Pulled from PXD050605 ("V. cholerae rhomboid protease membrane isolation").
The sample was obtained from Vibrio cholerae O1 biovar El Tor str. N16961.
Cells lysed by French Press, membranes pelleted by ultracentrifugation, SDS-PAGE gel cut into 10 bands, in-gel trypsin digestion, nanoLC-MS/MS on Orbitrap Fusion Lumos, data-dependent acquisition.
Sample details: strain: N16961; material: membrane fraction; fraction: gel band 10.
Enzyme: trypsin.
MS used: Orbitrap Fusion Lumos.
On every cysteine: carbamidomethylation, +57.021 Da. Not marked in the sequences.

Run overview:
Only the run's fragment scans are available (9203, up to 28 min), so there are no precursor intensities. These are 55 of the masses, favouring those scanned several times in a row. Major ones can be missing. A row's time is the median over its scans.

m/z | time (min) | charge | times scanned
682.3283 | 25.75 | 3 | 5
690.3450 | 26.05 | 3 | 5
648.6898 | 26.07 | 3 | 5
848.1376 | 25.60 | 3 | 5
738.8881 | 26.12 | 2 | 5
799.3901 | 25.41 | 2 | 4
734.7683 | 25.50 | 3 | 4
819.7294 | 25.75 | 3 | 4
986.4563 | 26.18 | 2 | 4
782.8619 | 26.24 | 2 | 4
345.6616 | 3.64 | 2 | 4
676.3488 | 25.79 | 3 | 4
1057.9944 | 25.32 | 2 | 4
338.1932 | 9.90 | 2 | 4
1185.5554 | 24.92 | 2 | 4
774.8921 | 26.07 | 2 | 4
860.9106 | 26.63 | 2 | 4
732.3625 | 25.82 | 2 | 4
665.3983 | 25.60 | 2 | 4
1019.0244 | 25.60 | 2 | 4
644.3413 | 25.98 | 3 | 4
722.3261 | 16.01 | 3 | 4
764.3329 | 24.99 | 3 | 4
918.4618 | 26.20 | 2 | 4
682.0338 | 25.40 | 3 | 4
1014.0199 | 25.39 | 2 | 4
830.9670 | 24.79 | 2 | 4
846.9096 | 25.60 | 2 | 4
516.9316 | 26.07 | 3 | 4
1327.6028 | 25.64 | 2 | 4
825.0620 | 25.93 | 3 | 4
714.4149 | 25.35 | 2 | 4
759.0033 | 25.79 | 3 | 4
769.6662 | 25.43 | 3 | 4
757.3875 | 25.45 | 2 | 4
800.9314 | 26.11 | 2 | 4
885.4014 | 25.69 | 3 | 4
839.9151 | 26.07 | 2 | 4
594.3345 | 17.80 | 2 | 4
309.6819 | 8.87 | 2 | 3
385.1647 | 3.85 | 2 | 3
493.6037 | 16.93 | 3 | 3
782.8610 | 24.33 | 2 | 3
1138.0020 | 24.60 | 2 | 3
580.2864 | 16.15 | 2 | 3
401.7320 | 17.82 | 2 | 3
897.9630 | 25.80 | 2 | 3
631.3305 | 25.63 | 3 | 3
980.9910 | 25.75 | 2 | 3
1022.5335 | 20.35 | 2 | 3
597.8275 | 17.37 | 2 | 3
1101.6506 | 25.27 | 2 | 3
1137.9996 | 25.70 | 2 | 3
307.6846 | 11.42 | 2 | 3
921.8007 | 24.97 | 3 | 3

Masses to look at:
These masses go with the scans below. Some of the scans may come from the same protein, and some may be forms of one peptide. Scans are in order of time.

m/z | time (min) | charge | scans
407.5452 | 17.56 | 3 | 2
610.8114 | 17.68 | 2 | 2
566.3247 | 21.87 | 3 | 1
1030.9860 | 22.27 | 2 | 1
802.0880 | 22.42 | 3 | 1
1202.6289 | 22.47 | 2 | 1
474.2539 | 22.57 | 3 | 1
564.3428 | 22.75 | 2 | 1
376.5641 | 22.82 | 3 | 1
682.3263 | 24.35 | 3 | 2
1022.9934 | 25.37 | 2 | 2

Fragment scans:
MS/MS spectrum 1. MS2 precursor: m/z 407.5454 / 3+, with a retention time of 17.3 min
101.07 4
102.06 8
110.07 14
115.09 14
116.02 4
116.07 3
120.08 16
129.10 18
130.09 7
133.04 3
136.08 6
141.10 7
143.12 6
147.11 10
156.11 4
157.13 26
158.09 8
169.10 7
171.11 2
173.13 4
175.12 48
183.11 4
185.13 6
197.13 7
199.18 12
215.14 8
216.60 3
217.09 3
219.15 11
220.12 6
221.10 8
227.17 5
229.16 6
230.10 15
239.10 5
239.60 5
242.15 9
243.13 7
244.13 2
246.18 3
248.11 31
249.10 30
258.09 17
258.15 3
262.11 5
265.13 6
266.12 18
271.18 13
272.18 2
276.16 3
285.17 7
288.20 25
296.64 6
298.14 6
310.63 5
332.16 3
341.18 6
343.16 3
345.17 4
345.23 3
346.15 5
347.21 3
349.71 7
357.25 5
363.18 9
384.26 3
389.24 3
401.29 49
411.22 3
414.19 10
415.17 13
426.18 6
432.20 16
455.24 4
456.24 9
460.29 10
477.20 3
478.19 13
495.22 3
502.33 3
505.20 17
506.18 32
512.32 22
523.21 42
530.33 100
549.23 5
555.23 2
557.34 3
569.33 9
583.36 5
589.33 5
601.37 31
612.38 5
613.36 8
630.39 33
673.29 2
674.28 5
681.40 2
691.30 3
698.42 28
Proposed sequence: QHPCPAELLR [secure]
From: Tryptophanase (tnaA, Q9KN05)
Peak labels:
530.33 → y4+
401.29 → y3+
175.12 → y1+
523.21 → b4+
506.18 → b4-NH3+
601.37 → y5+
248.11 → b2-H2O+
249.10 → b2-NH3+
698.42 → y6+
288.20 → y2+
512.32 → y4-H2O+
266.12 → b2+
258.09 → internal PC
505.20 → b4-H2O+
230.10 → internal PC-CO
110.07 → H immonium
271.18 → y2-NH3+
199.18 → internal LL-CO
363.18 → b3+
158.09 → y1-NH3+
102.06 → E immonium
215.14 → internal EL-CO
141.10 → internal PA-CO
243.13 → internal EL
169.10 → internal PA
349.71 → y6++
426.18 → internal PCPA
298.14 → internal PAE
310.63 → b5++
227.17 → internal LL
674.28 → b6-NH3+
262.11 → b4++
346.15 → b6++
583.36 → y5-H2O+
345.17 → b3-H2O+
101.07 → a1+
384.26 → y3-NH3+
133.04 → C(cam) immonium
691.30 → b6+
411.22 → internal PAEL
673.29 → b6-H2O+

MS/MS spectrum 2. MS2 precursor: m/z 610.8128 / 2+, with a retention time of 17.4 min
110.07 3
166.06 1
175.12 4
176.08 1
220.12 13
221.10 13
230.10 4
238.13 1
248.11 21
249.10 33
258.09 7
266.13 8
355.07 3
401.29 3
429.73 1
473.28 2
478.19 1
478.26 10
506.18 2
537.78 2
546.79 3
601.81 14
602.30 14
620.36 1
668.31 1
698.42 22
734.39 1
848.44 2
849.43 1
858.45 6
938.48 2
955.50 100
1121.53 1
Same neutral mass as scan 1, at another charge and at about the same time. Shared peaks include that scan's b2+, y1+, y3+ and y6+.
Proposed sequence: QHPCPAELLR [secure]
From: Tryptophanase (tnaA, Q9KN05)
Peak labels:
955.50 → y8+
249.10 → b2-NH3+
698.42 → y6+
248.11 → b2-H2O+
602.30 → precursor-NH3++
601.81 → precursor-H2O++
478.26 → y8++
266.13 → b2+
258.09 → internal PC
858.45 → y7+
175.12 → y1+
230.10 → internal PC-CO
110.07 → H immonium
401.29 → y3+
546.79 → y9++
537.78 → y9-H2O++
938.48 → y8-NH3+
506.18 → b4-NH3+
238.13 → a2+
668.31 → internal PCPAEL
429.73 → y7++
Likely co-fragmented peptide: VDSANNFGIGAR/2 at m/z 610.80, with y5+ 473.28, y6+ 620.36, y7+ 734.39, y8+ 848.44, y11+ 1121.53

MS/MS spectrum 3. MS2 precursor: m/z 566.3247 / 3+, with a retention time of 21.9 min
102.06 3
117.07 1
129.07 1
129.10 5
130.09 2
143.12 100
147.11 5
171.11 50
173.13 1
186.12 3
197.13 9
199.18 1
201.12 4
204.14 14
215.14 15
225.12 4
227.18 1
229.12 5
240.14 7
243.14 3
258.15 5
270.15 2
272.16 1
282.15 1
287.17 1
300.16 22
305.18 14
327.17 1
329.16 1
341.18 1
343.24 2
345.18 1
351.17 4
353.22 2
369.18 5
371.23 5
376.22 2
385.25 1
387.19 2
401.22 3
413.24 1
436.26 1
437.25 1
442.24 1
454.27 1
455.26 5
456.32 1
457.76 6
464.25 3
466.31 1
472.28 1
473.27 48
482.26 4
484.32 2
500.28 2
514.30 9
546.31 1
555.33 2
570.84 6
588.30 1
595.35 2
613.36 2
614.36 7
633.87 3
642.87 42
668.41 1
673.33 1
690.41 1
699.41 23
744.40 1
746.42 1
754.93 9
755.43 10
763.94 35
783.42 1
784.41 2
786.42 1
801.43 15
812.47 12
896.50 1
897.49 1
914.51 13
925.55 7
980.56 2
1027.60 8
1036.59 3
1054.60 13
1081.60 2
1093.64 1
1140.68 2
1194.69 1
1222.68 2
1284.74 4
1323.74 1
Proposed sequence: AVEIGSLLLGRDPATGK [secure]
From: Tryptophanase (tnaA, Q9KN05)
Peak labels:
143.12 → a2+
171.11 → b2+
473.27 → y5+
642.87 → y13++
763.94 → y15++
699.41 → y14++
300.16 → b3+
215.14 → internal EI-CO
801.43 → y8+
204.14 → y2+
305.18 → y3+
914.51 → y9+
755.43 → y15-H2O++ M+1
754.93 → y15-H2O++
514.30 → y10++
1027.60 → y10+
240.14 → internal IGS-H2O
614.36 → y12++
457.76 → y9++
570.84 → y11++
129.10 → y1-H2O+
147.11 → y1+
455.26 → y5-H2O+
371.23 → internal IGSL
229.12 → internal VE
258.15 → internal IGS
201.12 → internal SL
1284.74 → y13+
225.12 → internal EI-H2O
243.14 → internal EI
102.06 → E immonium
186.12 → y2-H2O+
633.87 → y13-H2O++
401.22 → y8++
130.09 → y1-NH3+
1140.68 → y11+
387.19 → internal EIGS
376.22 → y4+
784.41 → y8-NH3+
270.15 → internal PAT
287.17 → y3-H2O+
783.42 → y8-H2O+
282.15 → b3-H2O+
442.24 → internal LGRD
588.30 → y6+
744.40 → y7+
897.49 → y9-NH3+
690.41 → y14-H2O++
896.50 → y9-H2O+
199.18 → internal LL-CO
385.25 → a4+
227.18 → internal LL
272.16 → a3+
329.16 → internal GRD
173.13 → internal SL-CO
327.17 → internal PATG
413.24 → b4+

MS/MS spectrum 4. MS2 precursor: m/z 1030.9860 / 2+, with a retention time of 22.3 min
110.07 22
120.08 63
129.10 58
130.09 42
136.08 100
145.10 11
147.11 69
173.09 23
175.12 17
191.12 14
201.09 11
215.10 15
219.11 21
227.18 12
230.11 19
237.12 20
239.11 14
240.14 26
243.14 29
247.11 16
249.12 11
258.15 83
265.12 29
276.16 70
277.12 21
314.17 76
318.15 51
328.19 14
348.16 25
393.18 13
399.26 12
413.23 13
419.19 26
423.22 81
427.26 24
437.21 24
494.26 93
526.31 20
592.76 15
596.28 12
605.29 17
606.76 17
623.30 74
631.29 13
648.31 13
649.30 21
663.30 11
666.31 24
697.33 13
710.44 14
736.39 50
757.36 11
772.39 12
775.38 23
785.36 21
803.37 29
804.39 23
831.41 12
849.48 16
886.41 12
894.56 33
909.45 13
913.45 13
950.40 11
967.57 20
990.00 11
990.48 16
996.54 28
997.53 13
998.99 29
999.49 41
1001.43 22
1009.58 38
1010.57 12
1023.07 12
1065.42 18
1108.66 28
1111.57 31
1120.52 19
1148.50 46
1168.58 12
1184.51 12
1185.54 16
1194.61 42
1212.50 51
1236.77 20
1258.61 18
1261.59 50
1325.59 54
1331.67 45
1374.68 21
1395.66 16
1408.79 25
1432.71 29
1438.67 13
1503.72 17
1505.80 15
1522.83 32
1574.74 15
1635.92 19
Proposed sequence: ATYTQTHM[Oxidation]DFIIEAFEK [secure]
From: Tryptophanase (tnaA, Q9KN05)
Peak labels:
136.08 → Y immonium
494.26 → y4+
258.15 → y2-H2O+
423.22 → y3+
314.17 → internal IEA
623.30 → y5+
276.16 → y2+
147.11 → y1+
120.08 → F immonium
129.10 → y1-H2O+
1325.59 → b11+
1212.50 → b10+
318.15 → b3-H2O+
1261.59 → b11-CH4SO+
736.39 → y6+
1148.50 → b10-CH4SO+
1331.67 → y11-CH4SO+
1194.61 → y10-CH4SO+
130.09 → y1-NH3+
999.49 → precursor-CH4SO++ M+1
1111.57 → y9+
1432.71 → y12-CH4SO+
803.37 → b7+
998.99 → precursor-CH4SO++
265.12 → internal TY
243.14 → internal IE
996.54 → y8+
419.19 → b4-H2O+
348.16 → internal EAF
437.21 → b4+
427.26 → internal IIEA
666.31 → b6+
775.38 → a7+
173.09 → b2+
110.07 → H immonium
1001.43 → b9-CH4SO+
277.12 → internal FE
219.11 → internal AF
1374.68 → b12-CH4SO+
785.36 → b7-H2O+
237.12 → internal TY-CO
230.11 → internal TQ
1065.42 → b9+
1258.61 → y10+
605.29 → y5-H2O+
606.76 → b10++
1503.72 → b13-CH4SO+
1395.66 → y11+
247.11 → internal TY-H2O
191.12 → internal AF-CO
239.11 → internal TH
1438.67 → b12+
393.18 → internal YTQ
648.31 → b6-H2O+
1184.51 → a10+
227.18 → internal II
886.41 → b8-CH4SO+
145.10 → a2+
201.09 → internal EA
663.30 → b11++
950.40 → b8+
249.12 → internal FE-CO

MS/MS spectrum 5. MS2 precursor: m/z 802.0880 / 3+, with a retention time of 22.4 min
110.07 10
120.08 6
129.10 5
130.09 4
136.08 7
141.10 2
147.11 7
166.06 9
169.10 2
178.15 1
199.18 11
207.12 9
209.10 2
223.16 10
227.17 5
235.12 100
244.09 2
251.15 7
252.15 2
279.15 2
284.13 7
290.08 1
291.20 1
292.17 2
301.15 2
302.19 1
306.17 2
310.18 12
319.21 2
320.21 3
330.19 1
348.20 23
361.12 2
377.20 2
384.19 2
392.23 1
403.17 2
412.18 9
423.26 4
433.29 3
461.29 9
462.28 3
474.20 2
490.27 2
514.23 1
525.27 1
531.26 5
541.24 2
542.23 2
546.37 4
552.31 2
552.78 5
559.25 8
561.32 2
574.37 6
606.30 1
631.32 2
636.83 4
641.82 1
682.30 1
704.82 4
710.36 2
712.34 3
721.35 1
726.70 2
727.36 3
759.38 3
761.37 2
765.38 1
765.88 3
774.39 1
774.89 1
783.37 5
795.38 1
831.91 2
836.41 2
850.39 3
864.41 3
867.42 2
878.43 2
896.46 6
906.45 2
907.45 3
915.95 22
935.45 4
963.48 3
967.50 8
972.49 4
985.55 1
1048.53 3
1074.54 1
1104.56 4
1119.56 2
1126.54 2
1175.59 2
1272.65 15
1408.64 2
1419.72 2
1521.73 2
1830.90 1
Proposed sequence: LLPHIPADQFPAHALACELYK [secure]
From: Tryptophanase (tnaA, Q9KN05)
Peak labels:
348.20 → internal LPH
915.95 → y16++
1272.65 → y11+
310.18 → y2+
110.07 → H immonium
461.29 → b4+
412.18 → internal PADQ
967.50 → y8+
559.25 → internal PADQF
147.11 → y1+
284.13 → internal PAD
136.08 → Y immonium
574.37 → b5+
896.46 → y7+
120.08 → F immonium
783.37 → y6+
552.78 → y9++
972.49 → y17++
1104.56 → y9+
130.09 → y1-NH3+
636.83 → y11++
423.26 → y3+
712.34 → y5+
433.29 → a4+
765.88 → y13-NH3++
631.32 → internal PHIPAD
1419.72 → y12+
726.70 → y19+++
1175.59 → y10+
377.20 → internal PAHA
403.17 → internal CEL
831.91 → y14++
474.20 → internal LACE
867.42 → y15++
710.36 → y12++
552.31 → y4+
361.12 → internal ACE
774.89 → y13++ M+1
765.38 → y13-H2O++
774.39 → y13++
985.55 → b9+
1830.90 → y16+

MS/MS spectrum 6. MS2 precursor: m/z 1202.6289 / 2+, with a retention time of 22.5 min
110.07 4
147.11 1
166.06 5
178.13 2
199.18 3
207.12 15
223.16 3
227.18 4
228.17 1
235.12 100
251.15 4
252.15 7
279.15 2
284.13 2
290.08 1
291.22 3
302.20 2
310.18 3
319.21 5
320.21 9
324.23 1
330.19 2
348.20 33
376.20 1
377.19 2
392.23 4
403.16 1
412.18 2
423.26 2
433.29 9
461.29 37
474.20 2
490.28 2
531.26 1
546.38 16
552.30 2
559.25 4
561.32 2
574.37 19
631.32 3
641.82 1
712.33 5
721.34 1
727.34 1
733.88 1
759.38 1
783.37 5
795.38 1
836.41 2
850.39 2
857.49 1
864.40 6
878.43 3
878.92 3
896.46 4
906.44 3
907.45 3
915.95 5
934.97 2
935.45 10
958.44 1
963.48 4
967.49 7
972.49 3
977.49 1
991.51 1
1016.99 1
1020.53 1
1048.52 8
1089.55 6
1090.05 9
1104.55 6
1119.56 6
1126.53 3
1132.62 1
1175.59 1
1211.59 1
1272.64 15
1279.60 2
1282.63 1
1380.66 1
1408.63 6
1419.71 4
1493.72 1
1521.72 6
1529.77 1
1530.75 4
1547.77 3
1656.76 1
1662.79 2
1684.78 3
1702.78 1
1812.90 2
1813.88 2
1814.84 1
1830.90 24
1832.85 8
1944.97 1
The same neutral mass as scan 5, at another charge and at about the same time. Shared peaks include that scan's y8+, y9+, y10+, y11+, y12+, y16+, y16++ and y17++.
Proposed sequence: LLPHIPADQFPAHALACELYK [secure]
From: Tryptophanase (tnaA, Q9KN05)
Peak labels:
461.29 → b4+
348.20 → internal LPH
1830.90 → y16+
574.37 → b5+
546.38 → a5+
1272.64 → y11+
433.29 → a4+
1090.05 → y19++ M+1
967.49 → y8+
1104.55 → y9+
1089.55 → y19++
915.95 → y16++
783.37 → y6+
712.33 → y5+
896.46 → y7+
110.07 → H immonium
1419.71 → y12+
1530.75 → y13-NH3+
227.18 → b2+
963.48 → y17-H2O++
559.25 → internal PADQF
199.18 → a2+
310.18 → y2+
631.32 → internal PHIPAD
1547.77 → y13+
972.49 → y17++
423.26 → y3+
412.18 → internal PADQ
561.32 → internal PAHALA
490.28 → internal PAHAL
377.19 → internal PAHA
1662.79 → y14+
552.30 → y4+
474.20 → internal LACE
284.13 → internal PAD
1132.62 → b10+
1175.59 → y10+
324.23 → b3+
403.16 → internal CEL
147.11 → y1+
857.49 → b8+
991.51 → b18++
1529.77 → y13-H2O+

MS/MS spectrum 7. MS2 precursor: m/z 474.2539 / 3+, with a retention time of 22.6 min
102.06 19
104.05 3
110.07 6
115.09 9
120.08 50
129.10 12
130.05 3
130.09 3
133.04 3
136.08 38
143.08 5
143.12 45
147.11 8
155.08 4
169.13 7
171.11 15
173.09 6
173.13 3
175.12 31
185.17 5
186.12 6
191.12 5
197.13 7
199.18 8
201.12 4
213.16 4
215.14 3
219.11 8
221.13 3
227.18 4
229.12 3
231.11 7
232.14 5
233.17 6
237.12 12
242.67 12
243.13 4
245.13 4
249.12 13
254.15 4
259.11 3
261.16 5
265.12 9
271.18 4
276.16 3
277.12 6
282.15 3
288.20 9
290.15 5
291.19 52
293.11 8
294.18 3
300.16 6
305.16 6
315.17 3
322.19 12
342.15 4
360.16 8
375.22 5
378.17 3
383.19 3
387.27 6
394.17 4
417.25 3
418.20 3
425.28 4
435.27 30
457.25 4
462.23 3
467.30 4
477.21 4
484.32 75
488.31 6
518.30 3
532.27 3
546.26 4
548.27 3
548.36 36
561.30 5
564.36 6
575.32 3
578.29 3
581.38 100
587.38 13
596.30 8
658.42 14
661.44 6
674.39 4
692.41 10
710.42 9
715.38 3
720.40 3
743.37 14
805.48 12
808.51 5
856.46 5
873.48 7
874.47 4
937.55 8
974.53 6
Proposed sequence: GLEFTYEPPVLR [secure]
From: Tryptophanase (tnaA, Q9KN05)
Peak labels:
581.38 → y5+
484.32 → y4+
291.19 → y5++
120.08 → F immonium
143.12 → a2+
136.08 → Y immonium
175.12 → y1+
102.06 → E immonium
171.11 → b2+
249.12 → internal FT
237.12 → internal TY-CO
242.67 → y4++
692.41 → y6-H2O+
710.42 → y6+
288.20 → y2+
265.12 → internal TY
293.11 → internal YE
360.16 → internal EFT-H2O
873.48 → y7+
197.13 → internal PV
231.11 → internal FT-H2O
169.13 → internal PV-CO
564.36 → y5-NH3+
387.27 → y3+
974.53 → y8+
300.16 → b3+
277.12 → internal EF
856.46 → y7-NH3+
561.30 → y9++
185.17 → internal VL-CO
213.16 → internal VL
243.13 → internal LE
271.18 → y2-NH3+
467.30 → y4-NH3+
548.27 → b5+
294.18 → internal PPV
259.11 → internal EF-H2O
215.14 → internal LE-CO
221.13 → internal FT-CO
282.15 → b3-H2O+
378.17 → internal EFT

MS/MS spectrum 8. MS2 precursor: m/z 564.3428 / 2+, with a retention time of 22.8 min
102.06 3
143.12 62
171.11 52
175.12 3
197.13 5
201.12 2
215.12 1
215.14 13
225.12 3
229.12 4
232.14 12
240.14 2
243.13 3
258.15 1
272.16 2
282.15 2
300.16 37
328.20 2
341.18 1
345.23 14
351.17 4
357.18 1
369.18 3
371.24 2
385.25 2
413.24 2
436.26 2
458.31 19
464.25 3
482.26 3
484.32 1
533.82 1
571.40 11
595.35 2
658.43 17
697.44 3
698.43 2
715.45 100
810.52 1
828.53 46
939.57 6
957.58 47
Relative to scan 3, this peptide measures about 569.28 Da lighter. Recurring here: scan 3's b2+, b3+ and b4+. Moved by the same mass: scan 3's y7+ to 175.12 (y1+ here), y8+ to 232.14 (y2+ here), y9+ to 345.23 (y3+ here), y10+ to 458.31 (y4+ here), y11+ to 571.40 (y5+ here).
Proposed sequence: AVEIGSLLLGR [secure]
From: Tryptophanase (tnaA, Q9KN05)
Peak labels:
715.45 → y7+
143.12 → a2+
171.11 → b2+
957.58 → y9+
828.53 → y8+
300.16 → b3+
458.31 → y4+
658.43 → y6+
345.23 → y3+
215.14 → internal EI-CO
232.14 → y2+
571.40 → y5+
939.57 → y9-H2O+
229.12 → internal VE
175.12 → y1+
243.13 → internal EI
225.12 → internal EI-H2O
697.44 → y7-H2O+
102.06 → E immonium
385.25 → a4+
240.14 → internal IGS-H2O
201.12 → internal SL
413.24 → b4+
272.16 → a3+
282.15 → b3-H2O+
328.20 → y3-NH3+
810.52 → y8-H2O+
258.15 → internal IGS
215.12 → y2-NH3+

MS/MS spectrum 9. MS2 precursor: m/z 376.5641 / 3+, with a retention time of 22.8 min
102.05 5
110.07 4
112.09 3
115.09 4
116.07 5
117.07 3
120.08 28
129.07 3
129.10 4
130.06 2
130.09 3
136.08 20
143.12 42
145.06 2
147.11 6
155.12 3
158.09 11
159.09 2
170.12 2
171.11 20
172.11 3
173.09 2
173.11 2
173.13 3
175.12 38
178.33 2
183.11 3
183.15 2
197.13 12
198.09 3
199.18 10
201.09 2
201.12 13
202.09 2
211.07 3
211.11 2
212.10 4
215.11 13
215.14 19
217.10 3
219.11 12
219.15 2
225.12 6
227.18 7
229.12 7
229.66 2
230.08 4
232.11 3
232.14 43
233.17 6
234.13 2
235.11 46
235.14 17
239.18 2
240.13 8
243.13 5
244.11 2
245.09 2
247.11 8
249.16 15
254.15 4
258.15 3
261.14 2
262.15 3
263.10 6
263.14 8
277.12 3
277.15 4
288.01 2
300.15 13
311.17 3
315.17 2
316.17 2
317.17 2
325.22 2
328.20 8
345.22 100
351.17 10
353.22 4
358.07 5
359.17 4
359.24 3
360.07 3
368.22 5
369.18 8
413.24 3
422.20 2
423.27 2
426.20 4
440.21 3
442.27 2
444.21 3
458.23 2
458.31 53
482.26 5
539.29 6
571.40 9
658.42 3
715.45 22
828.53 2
The same neutral mass as scan 8, in a different charge state and at about the same time. The peaks in common include that scan's y1+, y2+, y3+, y4+, y5+, y6+, y7+ and y8+.
Proposed sequence: AVEIGSLLLGR [secure]
From: Tryptophanase (tnaA, Q9KN05)
Peak labels:
345.22 → y3+
458.31 → y4+
232.14 → y2+
143.12 → a2+
175.12 → y1+
715.45 → y7+
171.11 → b2+
215.14 → internal EI-CO
201.12 → internal SL
300.15 → b3+
215.11 → y2-NH3+
158.09 → y1-NH3+
199.18 → internal LL-CO
571.40 → y5+
328.20 → y3-NH3+
240.13 → internal IGS-H2O
229.12 → internal VE
227.18 → internal LL
225.12 → internal EI-H2O
539.29 → b6-H2O+
243.13 → internal EI
102.05 → E immonium
258.15 → internal IGS
413.24 → b4+
112.09 → R-NH3 immonium
117.07 → internal GS-CO
183.11 → internal SL-H2O
173.13 → internal SL-CO
658.42 → y6+
173.11 → y3++
145.06 → internal GS
229.66 → y4++
211.11 → internal VE-H2O
828.53 → y8+

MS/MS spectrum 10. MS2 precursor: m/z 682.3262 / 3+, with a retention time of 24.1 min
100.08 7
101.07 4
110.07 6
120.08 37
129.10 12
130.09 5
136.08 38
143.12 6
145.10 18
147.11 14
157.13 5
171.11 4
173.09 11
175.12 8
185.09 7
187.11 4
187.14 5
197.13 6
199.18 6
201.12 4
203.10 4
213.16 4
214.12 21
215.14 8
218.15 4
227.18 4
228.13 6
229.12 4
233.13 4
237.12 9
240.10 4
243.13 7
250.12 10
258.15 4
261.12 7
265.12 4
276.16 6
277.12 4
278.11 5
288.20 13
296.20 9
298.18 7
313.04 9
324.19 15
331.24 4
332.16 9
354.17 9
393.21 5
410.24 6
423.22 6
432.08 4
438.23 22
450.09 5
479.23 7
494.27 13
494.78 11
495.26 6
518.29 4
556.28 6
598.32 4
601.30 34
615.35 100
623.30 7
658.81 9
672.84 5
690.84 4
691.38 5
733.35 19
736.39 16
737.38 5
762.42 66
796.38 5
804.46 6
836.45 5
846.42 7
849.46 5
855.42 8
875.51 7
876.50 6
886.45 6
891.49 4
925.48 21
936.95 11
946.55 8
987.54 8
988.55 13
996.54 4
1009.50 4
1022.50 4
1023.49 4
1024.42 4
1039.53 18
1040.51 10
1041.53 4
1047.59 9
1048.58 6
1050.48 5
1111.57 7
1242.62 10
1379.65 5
Against scan 4, this peptide measures about 16.00 Da lighter. Recurring here: that scan's y1+, y2+, y3+, y4+, y5+, y6+, y8+ and y9+. Shifted by that mass: scan 4's y10+ to 1242.62, y11+ to 1379.65.
Proposed sequence: ATYTQTHMDFIIEAFEK [secure]
From: Tryptophanase (tnaA, Q9KN05)
Peak labels:
136.08 → Y immonium
120.08 → F immonium
145.10 → a2+
736.39 → y6+
147.11 → y1+
494.27 → y4+
129.10 → y1-H2O+
936.95 → y15++
173.09 → b2+
1242.62 → y10+
855.42 → y14++
623.30 → y5+
1111.57 → y9+
110.07 → H immonium
423.22 → y3+
276.16 → y2+
130.09 → y1-NH3+
849.46 → y7+
796.38 → y13-NH3++
1379.65 → y11+
258.15 → y2-H2O+
996.54 → y8+
101.07 → Q immonium

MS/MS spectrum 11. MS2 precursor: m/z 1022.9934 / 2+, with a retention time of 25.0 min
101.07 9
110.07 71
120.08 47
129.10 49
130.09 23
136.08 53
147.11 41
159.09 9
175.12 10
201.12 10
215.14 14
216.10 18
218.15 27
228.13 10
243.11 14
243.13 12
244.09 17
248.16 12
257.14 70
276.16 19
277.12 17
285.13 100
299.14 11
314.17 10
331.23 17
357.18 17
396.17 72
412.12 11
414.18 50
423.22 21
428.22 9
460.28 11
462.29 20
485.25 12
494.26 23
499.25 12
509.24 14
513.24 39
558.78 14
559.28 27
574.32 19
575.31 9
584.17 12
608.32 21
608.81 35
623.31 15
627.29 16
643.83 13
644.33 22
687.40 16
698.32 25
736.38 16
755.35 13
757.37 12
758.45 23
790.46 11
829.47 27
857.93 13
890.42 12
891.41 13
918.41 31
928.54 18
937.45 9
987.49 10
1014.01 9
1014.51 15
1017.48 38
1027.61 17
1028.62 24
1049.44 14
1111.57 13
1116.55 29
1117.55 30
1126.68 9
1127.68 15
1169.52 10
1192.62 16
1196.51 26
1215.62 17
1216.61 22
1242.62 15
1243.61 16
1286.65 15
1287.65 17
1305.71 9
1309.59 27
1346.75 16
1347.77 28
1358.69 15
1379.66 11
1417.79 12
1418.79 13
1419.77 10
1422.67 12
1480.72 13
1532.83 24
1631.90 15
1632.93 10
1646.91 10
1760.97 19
Same neutral mass as scan 10, at another charge. The peaks in common include scan 10's y2+, y3+, y4+, y5+, y6+, y9+, y10+ and y11+.
Proposed sequence: ATYTQTHMDFIIEAFEK [probable]
From: Tryptophanase (tnaA, Q9KN05)
Peak labels:
110.07 → H immonium
136.08 → Y immonium
129.10 → y1-H2O+
120.08 → F immonium
147.11 → y1+
1309.59 → b11+
1196.51 → b10+
494.26 → y4+
130.09 → y1-NH3+
423.22 → y3+
276.16 → y2+
736.38 → y6+
1242.62 → y10+
623.31 → y5+
1049.44 → b9+
1111.57 → y9+
1480.72 → y12+
1422.67 → b12+
1379.66 → y11+
314.17 → internal IEA
101.07 → Q immonium
Likely co-fragmented peptide: HFEVNAGYVVVAALNELAK/2 at m/z 1022.55, with y2+ 218.15, b2+ 285.13, y3+ 331.23, b3+ 414.18, y4+ 460.28, b4+ 513.24, y5+ 574.32, b5+ 627.29, b7+ 755.35, y7+ 758.45, y8+ 829.47, b8+ 918.41, y9+ 928.54, b9+ 1017.48, b10+ 1116.55, b11+ 1215.62, b12+ 1286.65

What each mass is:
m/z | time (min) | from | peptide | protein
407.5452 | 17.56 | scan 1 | QHPCPAELLR | tnaA
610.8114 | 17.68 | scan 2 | QHPCPAELLR | tnaA
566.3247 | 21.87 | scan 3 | AVEIGSLLLGRDPATGK | tnaA
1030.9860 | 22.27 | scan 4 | ATYTQTHM[Oxidation]DFIIEAFEK | tnaA
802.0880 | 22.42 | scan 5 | LLPHIPADQFPAHALACELYK | tnaA
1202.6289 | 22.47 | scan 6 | LLPHIPADQFPAHALACELYK | tnaA
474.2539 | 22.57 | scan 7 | GLEFTYEPPVLR | tnaA
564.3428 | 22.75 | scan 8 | AVEIGSLLLGR | tnaA
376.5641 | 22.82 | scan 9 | AVEIGSLLLGR | tnaA
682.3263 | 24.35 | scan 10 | ATYTQTHMDFIIEAFEK | tnaA
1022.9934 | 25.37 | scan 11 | ATYTQTHMDFIIEAFEK | tnaA

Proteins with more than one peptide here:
- Scans 1, 2, 3, 4, 5, 6, 7, 8, 9, 10 and 11: 6 peptides of Tryptophanase (tnaA, Q9KN05). These scans cover residues 367-387, 393-419, 425-441 and 451-462 of its 472 residues.